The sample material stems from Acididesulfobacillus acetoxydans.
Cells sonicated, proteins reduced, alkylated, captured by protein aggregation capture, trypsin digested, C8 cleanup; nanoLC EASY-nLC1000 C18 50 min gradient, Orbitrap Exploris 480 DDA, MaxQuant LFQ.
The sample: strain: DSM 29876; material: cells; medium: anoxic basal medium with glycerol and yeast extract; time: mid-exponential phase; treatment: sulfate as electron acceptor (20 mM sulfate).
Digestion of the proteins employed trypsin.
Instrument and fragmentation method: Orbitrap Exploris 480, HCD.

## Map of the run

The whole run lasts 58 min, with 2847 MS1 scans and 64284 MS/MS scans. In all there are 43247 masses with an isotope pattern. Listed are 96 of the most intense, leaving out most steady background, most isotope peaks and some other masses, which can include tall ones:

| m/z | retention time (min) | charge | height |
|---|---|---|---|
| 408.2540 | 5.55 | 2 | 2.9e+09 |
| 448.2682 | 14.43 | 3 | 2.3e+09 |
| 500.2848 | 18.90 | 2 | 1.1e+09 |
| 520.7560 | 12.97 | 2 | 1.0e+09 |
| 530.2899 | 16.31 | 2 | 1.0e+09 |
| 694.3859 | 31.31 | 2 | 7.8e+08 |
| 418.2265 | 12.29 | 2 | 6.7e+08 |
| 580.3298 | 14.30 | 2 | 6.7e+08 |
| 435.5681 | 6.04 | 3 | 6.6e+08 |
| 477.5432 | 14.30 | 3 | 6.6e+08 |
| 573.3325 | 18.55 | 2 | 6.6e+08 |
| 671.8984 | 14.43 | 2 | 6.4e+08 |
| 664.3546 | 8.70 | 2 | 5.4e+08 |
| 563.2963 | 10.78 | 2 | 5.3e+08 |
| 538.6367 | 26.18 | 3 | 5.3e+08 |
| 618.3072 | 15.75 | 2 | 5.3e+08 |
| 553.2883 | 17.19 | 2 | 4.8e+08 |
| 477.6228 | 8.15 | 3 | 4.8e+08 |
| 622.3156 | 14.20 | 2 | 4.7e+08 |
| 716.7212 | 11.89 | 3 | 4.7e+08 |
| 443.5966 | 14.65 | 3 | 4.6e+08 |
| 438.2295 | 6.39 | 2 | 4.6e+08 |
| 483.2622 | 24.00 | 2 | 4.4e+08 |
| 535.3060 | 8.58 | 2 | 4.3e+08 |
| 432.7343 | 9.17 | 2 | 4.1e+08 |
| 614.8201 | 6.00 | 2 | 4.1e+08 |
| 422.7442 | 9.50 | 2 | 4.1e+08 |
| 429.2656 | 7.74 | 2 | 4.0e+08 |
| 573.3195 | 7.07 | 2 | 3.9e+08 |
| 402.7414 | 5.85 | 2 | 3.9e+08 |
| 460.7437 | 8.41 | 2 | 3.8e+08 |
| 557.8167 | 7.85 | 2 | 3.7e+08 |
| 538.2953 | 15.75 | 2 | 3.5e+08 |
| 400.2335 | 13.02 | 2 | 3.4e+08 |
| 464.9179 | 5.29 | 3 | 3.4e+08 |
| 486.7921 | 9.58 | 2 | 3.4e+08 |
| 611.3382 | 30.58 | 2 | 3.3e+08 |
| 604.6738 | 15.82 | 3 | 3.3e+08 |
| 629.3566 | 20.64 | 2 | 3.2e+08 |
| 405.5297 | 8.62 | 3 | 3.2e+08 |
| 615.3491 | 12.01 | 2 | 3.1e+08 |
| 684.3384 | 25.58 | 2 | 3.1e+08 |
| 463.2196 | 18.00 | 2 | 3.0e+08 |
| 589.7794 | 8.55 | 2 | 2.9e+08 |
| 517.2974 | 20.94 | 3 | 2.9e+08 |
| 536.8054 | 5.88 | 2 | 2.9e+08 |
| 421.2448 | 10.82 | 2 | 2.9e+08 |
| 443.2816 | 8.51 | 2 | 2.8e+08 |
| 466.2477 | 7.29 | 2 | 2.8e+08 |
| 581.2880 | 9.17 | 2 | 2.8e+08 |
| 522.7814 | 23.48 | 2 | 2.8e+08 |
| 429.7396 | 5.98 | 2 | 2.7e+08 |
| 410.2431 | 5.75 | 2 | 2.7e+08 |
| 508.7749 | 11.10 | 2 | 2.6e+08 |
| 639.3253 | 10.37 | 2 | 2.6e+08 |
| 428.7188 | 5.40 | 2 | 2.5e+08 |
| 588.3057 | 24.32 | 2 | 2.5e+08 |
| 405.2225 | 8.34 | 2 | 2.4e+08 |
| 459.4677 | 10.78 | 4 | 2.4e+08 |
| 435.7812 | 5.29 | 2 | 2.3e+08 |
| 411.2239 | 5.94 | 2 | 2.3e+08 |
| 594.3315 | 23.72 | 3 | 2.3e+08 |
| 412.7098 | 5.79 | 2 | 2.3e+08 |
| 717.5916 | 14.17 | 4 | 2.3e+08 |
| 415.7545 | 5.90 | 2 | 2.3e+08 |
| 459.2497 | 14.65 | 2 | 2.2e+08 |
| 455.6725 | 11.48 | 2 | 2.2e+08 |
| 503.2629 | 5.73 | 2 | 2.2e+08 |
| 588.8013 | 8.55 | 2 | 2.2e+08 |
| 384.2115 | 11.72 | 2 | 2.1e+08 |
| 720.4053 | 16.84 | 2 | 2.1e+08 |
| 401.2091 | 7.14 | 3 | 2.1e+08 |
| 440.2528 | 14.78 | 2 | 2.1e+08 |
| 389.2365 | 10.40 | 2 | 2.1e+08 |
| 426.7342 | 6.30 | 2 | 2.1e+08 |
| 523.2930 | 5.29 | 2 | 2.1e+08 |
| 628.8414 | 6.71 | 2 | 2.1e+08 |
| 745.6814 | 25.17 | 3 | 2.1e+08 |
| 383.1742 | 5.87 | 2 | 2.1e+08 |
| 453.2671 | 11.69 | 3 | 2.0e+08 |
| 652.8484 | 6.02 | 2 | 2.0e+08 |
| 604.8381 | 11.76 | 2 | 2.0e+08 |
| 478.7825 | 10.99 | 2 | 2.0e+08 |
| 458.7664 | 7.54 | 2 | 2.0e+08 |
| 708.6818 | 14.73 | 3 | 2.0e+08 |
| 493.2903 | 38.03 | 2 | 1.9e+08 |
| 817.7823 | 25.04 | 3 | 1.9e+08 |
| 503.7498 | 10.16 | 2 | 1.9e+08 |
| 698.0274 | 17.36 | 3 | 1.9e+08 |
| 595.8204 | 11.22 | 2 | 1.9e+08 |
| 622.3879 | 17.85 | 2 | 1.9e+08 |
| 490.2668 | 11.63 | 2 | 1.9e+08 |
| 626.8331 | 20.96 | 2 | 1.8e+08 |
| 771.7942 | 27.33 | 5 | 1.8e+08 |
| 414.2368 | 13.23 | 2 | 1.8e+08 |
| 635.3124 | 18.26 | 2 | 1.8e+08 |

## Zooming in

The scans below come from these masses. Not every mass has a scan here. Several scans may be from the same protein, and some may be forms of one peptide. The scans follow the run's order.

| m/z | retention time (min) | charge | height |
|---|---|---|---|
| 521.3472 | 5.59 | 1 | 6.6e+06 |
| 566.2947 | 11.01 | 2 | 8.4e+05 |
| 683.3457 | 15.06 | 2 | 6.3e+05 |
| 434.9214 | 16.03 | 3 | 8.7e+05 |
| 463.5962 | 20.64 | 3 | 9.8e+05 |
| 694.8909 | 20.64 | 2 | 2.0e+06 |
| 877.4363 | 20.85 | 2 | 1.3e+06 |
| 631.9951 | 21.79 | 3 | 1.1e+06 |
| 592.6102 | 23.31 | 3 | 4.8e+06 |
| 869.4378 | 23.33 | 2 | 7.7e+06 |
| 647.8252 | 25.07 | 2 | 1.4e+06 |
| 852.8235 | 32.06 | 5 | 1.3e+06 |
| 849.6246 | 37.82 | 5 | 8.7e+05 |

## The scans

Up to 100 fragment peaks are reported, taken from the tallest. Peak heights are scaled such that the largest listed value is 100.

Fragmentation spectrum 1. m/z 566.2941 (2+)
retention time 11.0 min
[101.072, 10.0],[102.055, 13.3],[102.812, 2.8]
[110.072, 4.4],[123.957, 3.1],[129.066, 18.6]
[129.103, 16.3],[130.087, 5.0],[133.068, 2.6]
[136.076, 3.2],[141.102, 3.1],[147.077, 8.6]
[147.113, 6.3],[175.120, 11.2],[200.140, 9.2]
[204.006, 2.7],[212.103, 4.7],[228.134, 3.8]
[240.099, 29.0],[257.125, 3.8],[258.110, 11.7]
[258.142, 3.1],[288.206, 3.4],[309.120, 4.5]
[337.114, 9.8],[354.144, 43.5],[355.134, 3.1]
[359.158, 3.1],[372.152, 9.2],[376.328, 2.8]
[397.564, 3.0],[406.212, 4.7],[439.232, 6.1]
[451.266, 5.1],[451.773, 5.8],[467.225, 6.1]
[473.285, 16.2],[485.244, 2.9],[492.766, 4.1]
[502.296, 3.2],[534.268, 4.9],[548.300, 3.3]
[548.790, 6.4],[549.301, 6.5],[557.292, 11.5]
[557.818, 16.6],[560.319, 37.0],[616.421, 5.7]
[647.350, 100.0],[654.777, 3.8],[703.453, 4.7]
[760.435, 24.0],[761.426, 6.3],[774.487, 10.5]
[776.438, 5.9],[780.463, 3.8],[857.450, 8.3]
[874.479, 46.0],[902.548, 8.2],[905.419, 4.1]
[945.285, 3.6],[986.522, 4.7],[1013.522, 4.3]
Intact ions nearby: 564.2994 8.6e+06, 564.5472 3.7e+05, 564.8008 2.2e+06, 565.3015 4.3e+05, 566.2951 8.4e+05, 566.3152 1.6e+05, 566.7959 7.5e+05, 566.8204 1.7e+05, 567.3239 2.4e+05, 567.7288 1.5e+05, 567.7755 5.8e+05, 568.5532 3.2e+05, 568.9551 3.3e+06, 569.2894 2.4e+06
Explained peaks:
- y2 +RI, 288.206
- y4 +GQ, 473.285
- y5 +S, 560.319
- y6 +S, 647.350
- y7 +L, 760.435
- y8 +N, 874.479
- b2 +EQ, 258.110
- b3 +N, 372.152
- y8-NH3, 857.450
- y9-H2O++, 492.766
- b2-H2O, 240.099
- b3-H2O, 354.144
- b4-H2O, 467.225
- a1, 102.055
- parent-H2O++, 557.292
- NL-CO internal, 200.140
- NL internal, 228.134
- immonium Q, 101.072
Sequences that fit:
#1 EQNLSSGQRI [confident]
From: Small, acid-soluble spore proteins, alpha/beta type (DEACI_4024, A0A8S0X1K5)

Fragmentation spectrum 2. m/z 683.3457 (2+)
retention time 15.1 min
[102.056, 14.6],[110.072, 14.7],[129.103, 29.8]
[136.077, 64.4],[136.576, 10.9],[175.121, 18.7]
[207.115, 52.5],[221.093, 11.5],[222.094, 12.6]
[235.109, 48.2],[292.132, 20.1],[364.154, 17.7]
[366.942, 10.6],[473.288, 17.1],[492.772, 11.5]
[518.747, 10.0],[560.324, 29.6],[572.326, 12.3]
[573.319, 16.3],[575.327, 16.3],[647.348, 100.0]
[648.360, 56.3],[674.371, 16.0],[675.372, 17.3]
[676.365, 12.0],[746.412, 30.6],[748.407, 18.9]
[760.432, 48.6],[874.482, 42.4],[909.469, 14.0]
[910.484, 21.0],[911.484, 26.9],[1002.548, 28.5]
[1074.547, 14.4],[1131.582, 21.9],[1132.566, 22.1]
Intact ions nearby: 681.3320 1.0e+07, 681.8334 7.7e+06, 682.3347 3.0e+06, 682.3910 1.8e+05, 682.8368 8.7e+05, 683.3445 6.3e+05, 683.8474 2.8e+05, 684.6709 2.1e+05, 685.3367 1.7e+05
Against scan 1, this peptide measures about 234.10 Da heavier. Recurring here: scan 1's y4, y5, y6, y7 and y8.
Explained peaks:
- y4, 473.288
- y5 +S, 560.324
- y6 +S, 647.348
- y7 +L, 760.432
- y8 +N, 874.482
- y9 +Q, 1002.548
- y10 +E, 1131.582
- b2 +YA, 235.109
- b3 +E, 364.154
- y9-H2O++, 492.772
- a2, 207.115
- immonium E, 102.056
- immonium Y, 136.077
Sequences that fit:
#1 YAEQNLSSGQRI [confident]
From: Small, acid-soluble spore proteins, alpha/beta type (DEACI_4024, A0A8S0X1K5)

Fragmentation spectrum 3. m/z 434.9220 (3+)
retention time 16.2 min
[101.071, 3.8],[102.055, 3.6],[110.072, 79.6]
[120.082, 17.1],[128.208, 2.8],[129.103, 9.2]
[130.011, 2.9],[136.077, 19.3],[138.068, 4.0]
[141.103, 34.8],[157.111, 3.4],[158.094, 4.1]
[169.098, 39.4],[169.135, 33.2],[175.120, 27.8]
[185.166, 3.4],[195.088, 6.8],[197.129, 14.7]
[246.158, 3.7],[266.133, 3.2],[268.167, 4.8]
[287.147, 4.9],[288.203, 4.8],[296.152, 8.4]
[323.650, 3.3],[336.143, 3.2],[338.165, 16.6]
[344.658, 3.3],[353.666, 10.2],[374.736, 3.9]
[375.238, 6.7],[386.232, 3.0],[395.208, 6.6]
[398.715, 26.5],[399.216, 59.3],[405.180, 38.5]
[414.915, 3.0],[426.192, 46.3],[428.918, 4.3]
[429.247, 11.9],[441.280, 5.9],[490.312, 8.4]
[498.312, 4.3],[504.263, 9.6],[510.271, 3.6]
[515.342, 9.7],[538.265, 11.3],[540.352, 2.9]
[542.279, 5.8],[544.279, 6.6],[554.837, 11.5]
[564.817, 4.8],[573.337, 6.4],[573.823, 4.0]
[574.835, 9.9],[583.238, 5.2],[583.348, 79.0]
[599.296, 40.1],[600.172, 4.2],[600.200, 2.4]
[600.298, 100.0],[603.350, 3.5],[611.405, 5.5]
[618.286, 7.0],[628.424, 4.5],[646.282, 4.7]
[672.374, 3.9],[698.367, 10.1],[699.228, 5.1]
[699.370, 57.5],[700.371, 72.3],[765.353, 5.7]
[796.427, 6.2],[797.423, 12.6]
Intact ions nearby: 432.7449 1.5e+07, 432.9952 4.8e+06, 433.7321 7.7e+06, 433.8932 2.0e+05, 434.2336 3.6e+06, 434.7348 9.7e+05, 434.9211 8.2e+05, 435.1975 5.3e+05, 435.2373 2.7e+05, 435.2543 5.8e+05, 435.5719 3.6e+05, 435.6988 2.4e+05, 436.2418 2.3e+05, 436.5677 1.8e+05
Explained peaks:
- y1 +R, 175.120
- y4 +IAR, 515.342
- y5 +L, 628.424
- y8++ +TLH, 490.312
- y9++ +E, 554.837
- y10++ +G, 583.348
- b2 +HG, 195.088
- b5 +ETL, 538.265
- b6++ +H, 338.165
- b10++, 564.817
- y1-H2O, 157.111
- y1-NH3, 158.094
- y4-NH3, 498.312
- y5-NH3, 611.405
- y6-NH3++, 374.736
- y10-NH3++, 574.835
- a5, 510.271
- parent-H2O+++, 428.918
- parent-NH3+++, 429.247
- immonium E, 102.055
- immonium H, 110.072
Sequences that fit:
#1 HGETLHLIARR [confident]
From: LysM domain protein (DEACI_1312, A0A8S0W7E3)
Apparently also in the isolation window: AKQIVFNEEAR/3 at m/z 435.57, with y2 246.158, b4 441.280, b5 540.352, y5 618.286, y6 765.353

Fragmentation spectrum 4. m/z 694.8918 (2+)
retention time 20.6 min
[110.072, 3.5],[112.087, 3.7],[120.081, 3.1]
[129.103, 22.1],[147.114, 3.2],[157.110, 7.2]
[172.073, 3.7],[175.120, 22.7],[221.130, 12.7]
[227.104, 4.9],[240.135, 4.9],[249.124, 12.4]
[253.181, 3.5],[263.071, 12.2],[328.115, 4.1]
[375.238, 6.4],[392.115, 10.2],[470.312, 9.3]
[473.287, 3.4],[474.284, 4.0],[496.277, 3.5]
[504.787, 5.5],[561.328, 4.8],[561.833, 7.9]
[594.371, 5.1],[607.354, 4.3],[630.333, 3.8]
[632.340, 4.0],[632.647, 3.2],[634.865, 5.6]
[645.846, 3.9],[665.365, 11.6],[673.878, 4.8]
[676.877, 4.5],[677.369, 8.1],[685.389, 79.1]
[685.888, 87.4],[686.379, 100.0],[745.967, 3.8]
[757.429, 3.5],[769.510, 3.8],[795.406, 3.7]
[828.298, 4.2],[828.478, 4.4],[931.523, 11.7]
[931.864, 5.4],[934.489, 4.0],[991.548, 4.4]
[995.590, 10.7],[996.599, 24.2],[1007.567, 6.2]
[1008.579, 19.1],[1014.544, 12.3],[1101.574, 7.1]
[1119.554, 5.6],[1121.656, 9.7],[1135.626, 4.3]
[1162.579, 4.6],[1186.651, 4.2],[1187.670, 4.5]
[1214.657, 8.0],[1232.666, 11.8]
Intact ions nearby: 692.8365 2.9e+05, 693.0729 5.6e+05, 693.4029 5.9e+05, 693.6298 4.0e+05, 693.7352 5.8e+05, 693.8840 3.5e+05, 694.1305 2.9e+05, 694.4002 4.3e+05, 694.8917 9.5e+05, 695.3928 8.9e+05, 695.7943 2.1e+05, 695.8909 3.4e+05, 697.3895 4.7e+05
Explained peaks:
- y1 +R, 175.120
- y3 +SI, 375.238
- y6 +AGE, 632.340
- y7 +Y, 795.406
- y10 +NLI, 1135.626
- y11 +P, 1232.666
- b5, 594.371
- b6 +Y, 757.429
- b7 +A, 828.478
- b9 +GE, 1014.544
- b10 +S, 1101.574
- b11 +I, 1214.657
- y1-H2O, 157.110
- parent-H2O++, 685.888
- parent-NH3++, 686.379
- immonium R-NH3, 112.087
Sequences that fit:
#1 RPNLIYAGESIR [confident]
From: LysM domain protein (DEACI_1312, A0A8S0W7E3)

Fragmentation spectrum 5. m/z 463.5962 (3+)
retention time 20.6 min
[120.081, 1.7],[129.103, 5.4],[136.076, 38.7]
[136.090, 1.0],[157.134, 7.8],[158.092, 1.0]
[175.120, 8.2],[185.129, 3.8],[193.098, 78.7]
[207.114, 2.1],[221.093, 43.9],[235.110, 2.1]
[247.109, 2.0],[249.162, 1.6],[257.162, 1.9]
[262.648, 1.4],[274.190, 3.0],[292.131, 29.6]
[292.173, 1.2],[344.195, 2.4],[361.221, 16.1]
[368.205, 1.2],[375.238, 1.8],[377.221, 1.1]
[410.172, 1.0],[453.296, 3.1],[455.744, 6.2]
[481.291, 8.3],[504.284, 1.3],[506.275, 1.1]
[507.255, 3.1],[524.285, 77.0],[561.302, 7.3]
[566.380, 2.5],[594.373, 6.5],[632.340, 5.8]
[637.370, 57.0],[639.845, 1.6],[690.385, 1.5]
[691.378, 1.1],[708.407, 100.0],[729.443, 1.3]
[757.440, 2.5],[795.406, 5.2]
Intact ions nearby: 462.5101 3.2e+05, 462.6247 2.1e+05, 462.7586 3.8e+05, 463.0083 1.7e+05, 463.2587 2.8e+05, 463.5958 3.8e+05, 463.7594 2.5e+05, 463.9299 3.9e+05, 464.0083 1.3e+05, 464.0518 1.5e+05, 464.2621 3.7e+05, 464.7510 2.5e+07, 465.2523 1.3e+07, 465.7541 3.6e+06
Same neutral mass as scan 4, at another charge and at about the same time. The peaks in common include scan 4's b5, b6, y1, y3, y6 and y7.
Explained peaks:
- y1 +R, 175.120
- y3 +SI, 375.238
- y4 +E, 504.284
- y5 +G, 561.302
- y6 +A, 632.340
- y7 +Y, 795.406
- b3 +RPN, 368.205
- b4 +L, 481.291
- b5 +I, 594.373
- b6 +Y, 757.440
- y1-NH3, 158.092
- a4, 453.296
- a5, 566.380
- a6, 729.443
- immonium Y, 136.076
Sequences that fit:
#1 RPNLIYAGESIR [confident]
From: LysM domain protein (DEACI_1312, A0A8S0W7E3)

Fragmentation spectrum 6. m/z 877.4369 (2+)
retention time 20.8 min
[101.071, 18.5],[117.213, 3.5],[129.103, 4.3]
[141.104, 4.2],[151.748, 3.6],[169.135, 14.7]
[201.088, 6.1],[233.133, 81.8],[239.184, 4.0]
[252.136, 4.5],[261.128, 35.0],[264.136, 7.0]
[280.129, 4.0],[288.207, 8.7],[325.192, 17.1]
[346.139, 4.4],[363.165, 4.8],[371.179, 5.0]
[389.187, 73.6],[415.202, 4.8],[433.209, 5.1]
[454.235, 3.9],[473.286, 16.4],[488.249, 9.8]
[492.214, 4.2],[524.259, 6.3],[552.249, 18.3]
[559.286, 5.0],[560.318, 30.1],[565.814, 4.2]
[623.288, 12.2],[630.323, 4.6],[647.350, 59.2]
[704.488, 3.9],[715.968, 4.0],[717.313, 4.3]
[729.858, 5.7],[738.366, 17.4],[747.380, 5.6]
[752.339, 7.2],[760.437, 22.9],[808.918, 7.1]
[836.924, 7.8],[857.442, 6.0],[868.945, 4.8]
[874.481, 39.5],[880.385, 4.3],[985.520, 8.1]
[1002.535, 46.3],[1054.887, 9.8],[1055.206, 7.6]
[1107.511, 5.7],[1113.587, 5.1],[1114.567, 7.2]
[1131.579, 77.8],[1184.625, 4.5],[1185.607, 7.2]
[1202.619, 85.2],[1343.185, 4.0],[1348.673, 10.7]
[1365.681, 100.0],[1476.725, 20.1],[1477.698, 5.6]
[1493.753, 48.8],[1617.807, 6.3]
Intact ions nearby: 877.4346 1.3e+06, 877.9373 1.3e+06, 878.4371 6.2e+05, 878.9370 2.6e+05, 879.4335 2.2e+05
Against scan 2, this peptide measures about 388.18 Da heavier. Shared peaks include that scan's y4, y5, y6, y7, y8, y9 and y10. Shifted by that mass: that scan's b2 to 623.288 (b5 here), b3 to 752.339 (b6 here).
Explained peaks:
- y2 +RI, 288.207
- y4 +GQ, 473.286
- y5 +S, 560.318
- y6 +S, 647.350
- y7 +L, 760.437
- y8 +N, 874.481
- y9 +Q, 1002.535
- y10 +E, 1131.579
- y11 +A, 1202.619
- y12 +Y, 1365.681
- y13 +Q, 1493.753
- y13++, 747.380
- b2 +M[Oxidation]I, 261.128
- b3 +Q, 389.187
- b4 +Y, 552.249
- b5 +A, 623.288
- b6 +E, 752.339
- b7 +Q, 880.385
- b9 +NL, 1107.511
- y6-NH3, 630.323
- y8-NH3, 857.442
- y9-NH3, 985.520
- y10-NH3, 1114.567
- y12-NH3, 1348.673
- y13-NH3, 1476.725
- y13-H2O++, 738.366
- b3-H2O, 371.179
- b4-CH4SO, 488.249
- b5-CH4SO, 559.286
- a2, 233.133
- a4, 524.259
- AE internal, 201.088
- QYA internal, 363.165
- QYAE internal, 492.214
- immonium Q, 101.071
Sequences that fit:
#1 M[Oxidation]IQYAEQNLSSGQRI [confident]
From: Small, acid-soluble spore proteins, alpha/beta type (DEACI_4024, A0A8S0X1K5)

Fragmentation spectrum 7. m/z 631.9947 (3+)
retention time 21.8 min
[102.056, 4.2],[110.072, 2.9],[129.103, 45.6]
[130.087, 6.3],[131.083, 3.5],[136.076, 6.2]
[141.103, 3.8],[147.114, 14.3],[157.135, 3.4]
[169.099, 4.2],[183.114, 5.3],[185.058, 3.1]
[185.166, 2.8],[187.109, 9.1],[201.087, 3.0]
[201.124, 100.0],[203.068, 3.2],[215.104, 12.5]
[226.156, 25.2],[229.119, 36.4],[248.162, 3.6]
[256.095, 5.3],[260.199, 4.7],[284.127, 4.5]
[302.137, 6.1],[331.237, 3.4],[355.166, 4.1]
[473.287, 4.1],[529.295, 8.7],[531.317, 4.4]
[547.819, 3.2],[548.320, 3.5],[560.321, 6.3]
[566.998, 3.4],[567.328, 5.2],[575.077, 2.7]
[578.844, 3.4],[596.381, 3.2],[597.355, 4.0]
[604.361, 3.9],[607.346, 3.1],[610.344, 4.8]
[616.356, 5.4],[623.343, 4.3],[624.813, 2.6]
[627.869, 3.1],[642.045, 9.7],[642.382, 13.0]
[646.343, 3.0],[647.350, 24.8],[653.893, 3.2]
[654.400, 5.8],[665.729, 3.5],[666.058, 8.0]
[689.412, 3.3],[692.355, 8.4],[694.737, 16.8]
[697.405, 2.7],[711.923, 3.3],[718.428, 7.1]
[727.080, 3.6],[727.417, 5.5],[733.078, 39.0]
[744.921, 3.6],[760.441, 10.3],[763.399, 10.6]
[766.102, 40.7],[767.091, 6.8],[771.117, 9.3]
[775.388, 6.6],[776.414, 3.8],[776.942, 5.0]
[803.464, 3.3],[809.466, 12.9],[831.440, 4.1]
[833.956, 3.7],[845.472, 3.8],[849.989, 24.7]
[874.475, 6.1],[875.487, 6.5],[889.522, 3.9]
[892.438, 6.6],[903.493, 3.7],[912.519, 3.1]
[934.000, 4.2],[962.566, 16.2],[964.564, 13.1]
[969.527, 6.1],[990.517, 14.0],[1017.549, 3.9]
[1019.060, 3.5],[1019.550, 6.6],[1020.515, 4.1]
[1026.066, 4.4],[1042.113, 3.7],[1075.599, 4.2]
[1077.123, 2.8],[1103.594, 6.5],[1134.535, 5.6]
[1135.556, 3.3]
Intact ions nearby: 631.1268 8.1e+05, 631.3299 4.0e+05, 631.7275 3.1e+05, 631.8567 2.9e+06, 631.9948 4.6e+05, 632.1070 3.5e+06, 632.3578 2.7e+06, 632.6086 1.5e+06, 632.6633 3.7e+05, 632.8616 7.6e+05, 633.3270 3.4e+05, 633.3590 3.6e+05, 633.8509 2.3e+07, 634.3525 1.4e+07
Compared with scan 2, the neutral mass is about 528.29 Da heavier. Shared peaks include scan 2's y4, y5, y6, y7 and y8. Shifted by that mass: scan 2's b2 to 763.399 (b6 here), b3 to 892.438 (b7 here).
Explained peaks:
- y4, 473.287
- y5 +S, 560.321
- y6 +S, 647.350
- y7 +L, 760.441
- y8 +N, 874.475
- b3++ +RMI, 201.124
- b4 +Q, 529.295
- b5 +Y, 692.355
- b6 +A, 763.399
- b7 +E, 892.438
- b8 +Q, 1020.515
- b9 +N, 1134.535
- immonium E, 102.056
- immonium Y, 136.076
Sequences that fit:
#1 RMIQYAEQNLSSGQRI [probable]
From: Small, acid-soluble spore proteins, alpha/beta type (DEACI_4024, A0A8S0X1K5)
Apparently also in the isolation window: DLVDSAPKPIKEKISKEDAEALK/4 at m/z 631.86, with y1 147.114, b2 229.119, y2 260.199, y3 331.237, y5 531.317, y6 646.343, y7 775.388, y9 990.517, y10 1103.594

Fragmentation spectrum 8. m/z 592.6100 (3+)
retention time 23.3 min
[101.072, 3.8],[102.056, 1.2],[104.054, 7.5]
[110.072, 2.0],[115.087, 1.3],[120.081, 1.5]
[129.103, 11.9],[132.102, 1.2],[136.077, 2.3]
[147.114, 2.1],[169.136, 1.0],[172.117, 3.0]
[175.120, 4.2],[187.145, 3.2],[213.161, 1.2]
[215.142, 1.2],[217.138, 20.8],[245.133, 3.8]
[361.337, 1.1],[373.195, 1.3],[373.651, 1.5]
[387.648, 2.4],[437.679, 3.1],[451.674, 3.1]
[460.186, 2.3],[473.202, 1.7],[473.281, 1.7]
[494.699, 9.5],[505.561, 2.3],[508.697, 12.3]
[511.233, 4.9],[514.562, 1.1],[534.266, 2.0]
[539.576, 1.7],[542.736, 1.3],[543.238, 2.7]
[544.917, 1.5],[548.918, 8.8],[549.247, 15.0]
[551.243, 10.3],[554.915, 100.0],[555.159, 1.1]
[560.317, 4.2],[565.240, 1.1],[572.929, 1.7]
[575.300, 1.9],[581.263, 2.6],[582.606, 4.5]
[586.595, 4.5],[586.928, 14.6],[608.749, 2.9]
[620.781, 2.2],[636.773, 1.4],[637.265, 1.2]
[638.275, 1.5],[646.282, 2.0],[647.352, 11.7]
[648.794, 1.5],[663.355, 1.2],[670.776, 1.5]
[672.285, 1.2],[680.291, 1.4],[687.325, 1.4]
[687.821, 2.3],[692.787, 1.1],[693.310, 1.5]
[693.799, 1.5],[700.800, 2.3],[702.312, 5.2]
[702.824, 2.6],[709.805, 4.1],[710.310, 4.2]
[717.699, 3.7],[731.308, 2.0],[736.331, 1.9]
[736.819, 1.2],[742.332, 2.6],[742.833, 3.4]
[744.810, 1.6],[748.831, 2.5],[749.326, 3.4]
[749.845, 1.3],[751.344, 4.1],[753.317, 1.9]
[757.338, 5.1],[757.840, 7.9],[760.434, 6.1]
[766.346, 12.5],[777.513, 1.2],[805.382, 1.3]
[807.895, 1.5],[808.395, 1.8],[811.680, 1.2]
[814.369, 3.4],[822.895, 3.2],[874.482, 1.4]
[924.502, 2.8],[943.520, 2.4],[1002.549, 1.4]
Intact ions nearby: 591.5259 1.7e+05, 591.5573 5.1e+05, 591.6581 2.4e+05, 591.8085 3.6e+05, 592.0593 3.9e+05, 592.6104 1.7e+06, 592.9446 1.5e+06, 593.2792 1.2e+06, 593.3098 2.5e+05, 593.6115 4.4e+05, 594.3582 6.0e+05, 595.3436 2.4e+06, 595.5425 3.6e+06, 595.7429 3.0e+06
Relative to scan 6, this peptide measures about 21.95 Da heavier. Shared peaks include that scan's y4, y5, y6, y7, y8 and y9.
Explained peaks:
- y1 +I, 132.102
- y4 +GQR, 473.281
- y5 +S, 560.317
- y6 +S, 647.352
- y7 +L, 760.434
- y8 +N, 874.482
- y9 +Q, 1002.549
- y11++ +AE[Cation:Ca], 620.781
- y12++ +Y, 702.312
- y13++ +Q, 766.346
- y13+++, 511.233
- y14++ +I, 822.895
- b2 +MI, 245.133
- b3 +Q, 373.195
- y12-H2O++, 693.310
- y12-NH3++, 693.799
- y13-H2O++, 757.338
- y13-NH3++, 757.840
- y14-NH3++, 814.369
- a2, 217.138
- parent-H2O+++, 586.595
- parent-NH3+++, 586.928
- immonium Q, 101.072
- immonium M, 104.054
- immonium Y, 136.077
Sequences that fit:
#1 MIQYAEQNLSSGQRI with a calcium ion in place of two protons (+37.947 Da); the site is not settled [probable]
From: Small, acid-soluble spore proteins, alpha/beta type (DEACI_4024, A0A8S0X1K5)

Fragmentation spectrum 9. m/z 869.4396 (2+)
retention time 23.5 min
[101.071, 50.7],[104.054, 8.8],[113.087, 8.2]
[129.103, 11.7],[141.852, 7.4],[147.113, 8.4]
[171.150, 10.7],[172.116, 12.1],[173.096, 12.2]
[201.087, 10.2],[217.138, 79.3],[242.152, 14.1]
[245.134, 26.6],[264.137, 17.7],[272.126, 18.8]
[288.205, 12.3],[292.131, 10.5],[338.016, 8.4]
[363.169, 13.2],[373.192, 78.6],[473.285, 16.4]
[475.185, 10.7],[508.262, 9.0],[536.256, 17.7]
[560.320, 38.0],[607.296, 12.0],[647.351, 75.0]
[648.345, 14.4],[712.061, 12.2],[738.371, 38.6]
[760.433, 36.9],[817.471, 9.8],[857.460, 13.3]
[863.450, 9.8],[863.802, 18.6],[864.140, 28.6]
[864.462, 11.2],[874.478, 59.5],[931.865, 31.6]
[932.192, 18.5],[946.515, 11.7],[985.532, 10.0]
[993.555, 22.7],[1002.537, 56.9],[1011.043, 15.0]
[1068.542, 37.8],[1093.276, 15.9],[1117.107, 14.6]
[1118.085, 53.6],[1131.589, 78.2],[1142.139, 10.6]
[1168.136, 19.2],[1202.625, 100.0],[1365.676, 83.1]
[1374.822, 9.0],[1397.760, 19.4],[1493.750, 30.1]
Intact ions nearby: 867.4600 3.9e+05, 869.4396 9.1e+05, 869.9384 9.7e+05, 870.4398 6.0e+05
Compared with scan 6, the neutral mass is about 15.99 Da lighter. Shared peaks include that scan's y6, y7, y8, y9, y10, y11, y12 and y13. Moved by the same mass: that scan's b2 to 245.134, b3 to 373.192, b4 to 536.256, b5 to 607.296.
Explained peaks:
- y2 +RI, 288.205
- y4 +GQ, 473.285
- y5 +S, 560.320
- y6 +S, 647.351
- y7 +L, 760.433
- y8 +N, 874.478
- y9 +Q, 1002.537
- y10 +E, 1131.589
- y11 +A, 1202.625
- y12 +Y, 1365.676
- y13 +Q, 1493.750
- b2 +MI, 245.134
- b3 +Q, 373.192
- b4 +Y, 536.256
- b5 +A, 607.296
- y8-NH3, 857.460
- y13-H2O++, 738.371
- a2, 217.138
- a4, 508.262
- AE internal, 201.087
- IQ internal, 242.152
- QY-CO internal, 264.137
- QY internal, 292.131
- QYA internal, 363.169
- immonium Q, 101.071
- immonium M, 104.054
Sequences that fit:
#1 MIQYAEQNLSSGQRI [confident]
From: Small, acid-soluble spore proteins, alpha/beta type (DEACI_4024, A0A8S0X1K5)

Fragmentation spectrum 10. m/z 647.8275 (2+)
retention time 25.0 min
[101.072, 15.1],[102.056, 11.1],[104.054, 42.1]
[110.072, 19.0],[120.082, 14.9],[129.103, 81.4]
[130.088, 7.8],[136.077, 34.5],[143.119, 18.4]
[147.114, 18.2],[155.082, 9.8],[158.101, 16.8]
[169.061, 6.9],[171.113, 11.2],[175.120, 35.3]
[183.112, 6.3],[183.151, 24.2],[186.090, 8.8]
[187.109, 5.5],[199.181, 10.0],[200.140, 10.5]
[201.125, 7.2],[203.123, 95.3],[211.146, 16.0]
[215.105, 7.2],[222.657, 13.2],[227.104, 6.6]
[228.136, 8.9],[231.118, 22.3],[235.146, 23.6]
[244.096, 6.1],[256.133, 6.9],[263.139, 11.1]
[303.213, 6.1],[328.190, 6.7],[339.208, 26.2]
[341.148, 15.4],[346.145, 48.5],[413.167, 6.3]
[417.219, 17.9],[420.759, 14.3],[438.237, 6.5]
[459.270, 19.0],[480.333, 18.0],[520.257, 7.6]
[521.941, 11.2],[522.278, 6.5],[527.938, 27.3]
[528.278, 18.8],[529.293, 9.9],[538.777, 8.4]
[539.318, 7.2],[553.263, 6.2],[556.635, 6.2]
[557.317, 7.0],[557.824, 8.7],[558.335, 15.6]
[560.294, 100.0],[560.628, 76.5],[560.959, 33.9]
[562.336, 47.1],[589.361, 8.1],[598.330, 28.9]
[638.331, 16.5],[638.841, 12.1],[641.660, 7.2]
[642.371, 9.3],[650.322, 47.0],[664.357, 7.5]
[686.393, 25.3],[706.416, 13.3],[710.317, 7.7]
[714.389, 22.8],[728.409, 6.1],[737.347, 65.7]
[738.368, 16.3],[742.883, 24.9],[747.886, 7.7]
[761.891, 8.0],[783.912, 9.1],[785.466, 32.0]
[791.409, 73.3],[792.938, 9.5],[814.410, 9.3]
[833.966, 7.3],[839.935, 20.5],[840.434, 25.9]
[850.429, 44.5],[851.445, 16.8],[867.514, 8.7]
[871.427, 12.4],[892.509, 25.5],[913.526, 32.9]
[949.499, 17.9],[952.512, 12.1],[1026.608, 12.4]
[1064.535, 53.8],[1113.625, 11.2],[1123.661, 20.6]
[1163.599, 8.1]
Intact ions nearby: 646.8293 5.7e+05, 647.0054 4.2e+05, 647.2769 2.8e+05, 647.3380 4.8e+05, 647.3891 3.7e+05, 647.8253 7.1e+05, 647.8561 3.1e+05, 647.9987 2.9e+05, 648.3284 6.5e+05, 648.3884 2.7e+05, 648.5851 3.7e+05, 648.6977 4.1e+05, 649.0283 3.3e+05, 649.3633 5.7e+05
Explained peaks:
- y1 +K, 147.114
- y3 +QY, 438.237
- y4 +D, 553.263
- y5 +P, 650.322
- y6 +S, 737.347
- y7 +L, 850.429
- y8 +V, 949.499
- y9 +D, 1064.535
- y10 +V, 1163.599
- b2 +MV, 231.118
- b3 +D, 346.145
- y1-H2O, 129.103
- y1-NH3, 130.088
- a2, 203.123
- DVL internal, 328.190
- PDQ internal, 341.148
- immonium Q, 101.072
- immonium M, 104.054
- immonium Y, 136.077
Sequences that fit:
#1 MVDVLSPDQYK [confident]
From: Uncharacterized protein (DEACI_4150, A0A8S0Y0N5)

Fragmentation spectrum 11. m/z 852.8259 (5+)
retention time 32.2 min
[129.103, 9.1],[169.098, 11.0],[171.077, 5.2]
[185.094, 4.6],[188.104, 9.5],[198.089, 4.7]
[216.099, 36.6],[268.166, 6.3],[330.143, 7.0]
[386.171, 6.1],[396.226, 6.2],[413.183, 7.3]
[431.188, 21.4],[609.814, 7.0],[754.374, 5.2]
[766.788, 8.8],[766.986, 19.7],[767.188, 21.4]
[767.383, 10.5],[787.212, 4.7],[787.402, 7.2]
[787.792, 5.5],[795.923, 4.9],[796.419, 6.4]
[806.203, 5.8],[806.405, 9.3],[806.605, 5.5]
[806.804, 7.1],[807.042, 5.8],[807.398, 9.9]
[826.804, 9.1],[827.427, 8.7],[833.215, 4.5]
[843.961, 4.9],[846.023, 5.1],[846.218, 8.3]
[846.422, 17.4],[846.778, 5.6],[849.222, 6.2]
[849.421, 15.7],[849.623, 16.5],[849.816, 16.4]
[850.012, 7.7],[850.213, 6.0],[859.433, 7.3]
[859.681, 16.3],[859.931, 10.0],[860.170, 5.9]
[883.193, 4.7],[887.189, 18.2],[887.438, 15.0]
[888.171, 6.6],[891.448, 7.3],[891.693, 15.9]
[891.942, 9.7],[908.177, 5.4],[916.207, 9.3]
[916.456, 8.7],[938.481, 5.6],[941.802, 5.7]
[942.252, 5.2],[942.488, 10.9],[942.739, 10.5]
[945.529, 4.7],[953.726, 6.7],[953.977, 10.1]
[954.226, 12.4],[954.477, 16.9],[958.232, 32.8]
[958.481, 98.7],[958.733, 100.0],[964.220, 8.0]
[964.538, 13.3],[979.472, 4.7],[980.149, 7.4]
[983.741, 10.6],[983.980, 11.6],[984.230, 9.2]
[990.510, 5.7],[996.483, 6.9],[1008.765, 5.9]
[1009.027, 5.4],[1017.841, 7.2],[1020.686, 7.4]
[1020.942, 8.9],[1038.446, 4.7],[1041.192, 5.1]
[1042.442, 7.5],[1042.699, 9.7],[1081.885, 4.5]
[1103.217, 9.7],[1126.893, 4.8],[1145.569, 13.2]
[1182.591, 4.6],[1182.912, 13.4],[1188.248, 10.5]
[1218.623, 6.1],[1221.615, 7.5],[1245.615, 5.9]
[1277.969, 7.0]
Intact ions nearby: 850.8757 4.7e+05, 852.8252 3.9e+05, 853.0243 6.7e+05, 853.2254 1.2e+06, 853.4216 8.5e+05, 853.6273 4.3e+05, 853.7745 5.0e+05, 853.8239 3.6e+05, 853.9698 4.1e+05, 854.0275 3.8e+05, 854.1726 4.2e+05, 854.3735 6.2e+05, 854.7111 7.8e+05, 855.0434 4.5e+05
Explained peaks:
- y22+++, 807.042
- y28+++, 1041.192
- y32+++, 1145.569
- y33+++ +Q, 1188.248
- b2 +NT, 216.099
- b3 +N, 330.143
- b4 +T, 431.188
- b10, 954.477
- y8-NH3, 958.481
- b2-H2O, 198.089
- b4-H2O, 413.183
- a2, 188.104
- parent-H2O^5, 849.222
- parent-NH3^5, 849.421
- PAV internal, 268.166
- PAVQ internal, 396.226
- parent-NH3^5 iso1, 849.623
Sequences that fit:
#1 NTNTPAVQGAGQALDQFKWEIANGM[Oxidation]GVQLGGDRTSRENGR [possible]
From: Small, acid-soluble spore proteins, alpha/beta type (DEACI_4024, A0A8S0X1K5), if the peptide is right

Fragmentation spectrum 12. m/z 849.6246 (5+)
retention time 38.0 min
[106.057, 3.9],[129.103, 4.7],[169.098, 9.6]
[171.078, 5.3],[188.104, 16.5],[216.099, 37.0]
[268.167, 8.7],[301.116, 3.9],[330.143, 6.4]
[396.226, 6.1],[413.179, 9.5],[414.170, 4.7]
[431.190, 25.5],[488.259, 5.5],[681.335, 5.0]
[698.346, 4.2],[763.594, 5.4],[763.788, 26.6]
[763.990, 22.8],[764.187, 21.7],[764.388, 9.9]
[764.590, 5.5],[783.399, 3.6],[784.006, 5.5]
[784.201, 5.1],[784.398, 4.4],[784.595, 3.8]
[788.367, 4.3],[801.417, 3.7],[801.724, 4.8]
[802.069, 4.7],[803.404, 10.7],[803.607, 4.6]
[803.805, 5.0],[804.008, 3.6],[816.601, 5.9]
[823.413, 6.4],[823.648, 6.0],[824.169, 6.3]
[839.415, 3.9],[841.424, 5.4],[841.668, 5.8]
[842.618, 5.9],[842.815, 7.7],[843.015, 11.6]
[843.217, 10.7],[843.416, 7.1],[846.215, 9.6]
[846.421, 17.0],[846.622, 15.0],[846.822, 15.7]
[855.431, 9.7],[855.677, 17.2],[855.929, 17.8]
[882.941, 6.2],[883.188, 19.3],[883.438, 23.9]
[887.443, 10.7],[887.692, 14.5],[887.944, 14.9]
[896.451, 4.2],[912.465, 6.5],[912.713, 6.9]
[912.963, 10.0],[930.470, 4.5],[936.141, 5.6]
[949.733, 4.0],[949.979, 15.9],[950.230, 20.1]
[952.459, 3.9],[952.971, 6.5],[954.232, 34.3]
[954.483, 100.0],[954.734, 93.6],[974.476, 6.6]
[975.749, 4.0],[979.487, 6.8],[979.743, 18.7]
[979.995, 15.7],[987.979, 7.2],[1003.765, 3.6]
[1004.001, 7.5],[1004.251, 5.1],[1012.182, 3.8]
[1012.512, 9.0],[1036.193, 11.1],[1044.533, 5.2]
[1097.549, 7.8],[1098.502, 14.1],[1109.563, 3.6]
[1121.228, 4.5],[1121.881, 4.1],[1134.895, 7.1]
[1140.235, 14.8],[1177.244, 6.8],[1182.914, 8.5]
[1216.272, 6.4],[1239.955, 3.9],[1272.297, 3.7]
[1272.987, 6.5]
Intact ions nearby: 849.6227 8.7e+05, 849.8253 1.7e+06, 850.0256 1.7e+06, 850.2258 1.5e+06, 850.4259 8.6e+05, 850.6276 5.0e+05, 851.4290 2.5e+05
Explained peaks:
- y8++, 488.259
- y15++, 801.417
- y18++ +NGM, 952.459
- y19++ +A, 987.979
- y20++ +I, 1044.533
- y22+++ +WE, 801.724
- y25+++ +QFK, 936.141
- y26+++ +D, 974.476
- y27+++ +L, 1012.182
- y30+++ +GQA, 1097.549
- y31+++ +A, 1121.228
- y32+++ +G, 1140.235
- y33+++ +Q, 1182.914
- b2 +NT, 216.099
- b3 +N, 330.143
- b4 +T, 431.190
- b7 +PAV, 698.346
- b9 +QG, 883.438
- b10 +A, 954.483
- y14-NH3++, 764.388
- y19-NH3++, 979.487
- b4-H2O, 413.179
- b4-NH3, 414.170
- b7-NH3, 681.335
- b18-H2O++, 912.465
- b18-NH3++, 912.963
- a2, 188.104
- parent-NH3^5, 846.215
- PAV internal, 268.167
- ENG internal, 301.116
- PAVQ internal, 396.226
- parent-NH3^5 iso1, 846.421
- parent-NH3^5 iso2, 846.622
- parent-NH3^5 iso3, 846.822
- y19-NH3++ iso1, 979.995
- y27+++ iso1, 1012.512
Sequences that fit:
#1 NTNTPAVQGAGQALDQFKWEIANGMGVQLGGDRTSRENGR [probable]
From: Small, acid-soluble spore proteins, alpha/beta type (DEACI_4024, A0A8S0X1K5)

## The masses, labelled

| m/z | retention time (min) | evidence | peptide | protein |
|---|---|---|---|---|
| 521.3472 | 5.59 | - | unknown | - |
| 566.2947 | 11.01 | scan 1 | EQNLSSGQRI | Small, acid-soluble spore proteins, alpha/beta type (A0A8S0X1K5) |
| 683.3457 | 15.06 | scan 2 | YAEQNLSSGQRI | Small, acid-soluble spore proteins, alpha/beta type (A0A8S0X1K5) |
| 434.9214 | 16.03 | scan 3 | HGETLHLIARR | LysM domain protein (A0A8S0W7E3) |
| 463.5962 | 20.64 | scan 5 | RPNLIYAGESIR | LysM domain protein (A0A8S0W7E3) |
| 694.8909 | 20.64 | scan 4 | RPNLIYAGESIR | LysM domain protein (A0A8S0W7E3) |
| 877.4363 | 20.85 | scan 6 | M[Oxidation]IQYAEQNLSSGQRI | Small, acid-soluble spore proteins, alpha/beta type (A0A8S0X1K5) |
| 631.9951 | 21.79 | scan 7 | RMIQYAEQNLSSGQRI | Small, acid-soluble spore proteins, alpha/beta type (A0A8S0X1K5) |
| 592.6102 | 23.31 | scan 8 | MIQYAEQNLSSGQRI plus a calcium ion in place of two protons (+37.947 Da), site not determined | Small, acid-soluble spore proteins, alpha/beta type (A0A8S0X1K5) |
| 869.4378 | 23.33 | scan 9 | MIQYAEQNLSSGQRI | Small, acid-soluble spore proteins, alpha/beta type (A0A8S0X1K5) |
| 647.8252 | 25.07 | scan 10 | MVDVLSPDQYK | Uncharacterized protein (A0A8S0Y0N5) |
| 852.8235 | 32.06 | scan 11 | NTNTPAVQGAGQALDQFKWEIANGM[Oxidation]GVQLGGDRTSRENGR (uncertain) | Small, acid-soluble spore proteins, alpha/beta type (A0A8S0X1K5), if the peptide is right |
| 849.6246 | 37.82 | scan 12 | NTNTPAVQGAGQALDQFKWEIANGMGVQLGGDRTSRENGR | Small, acid-soluble spore proteins, alpha/beta type (A0A8S0X1K5) |

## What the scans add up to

- Scans 1, 2, 6, 7, 8, 9 and 12: 5 peptides of Small, acid-soluble spore proteins, alpha/beta type (DEACI_4024, A0A8S0X1K5). These scans cover residues 6-45 and 53-68 of its 68 residues. Scan 11 may belong here too.
- Scans 3, 4 and 5: 2 peptides of LysM domain protein (DEACI_1312, A0A8S0W7E3). These scans cover residues 6-16 and 34-45 of its 47 residues.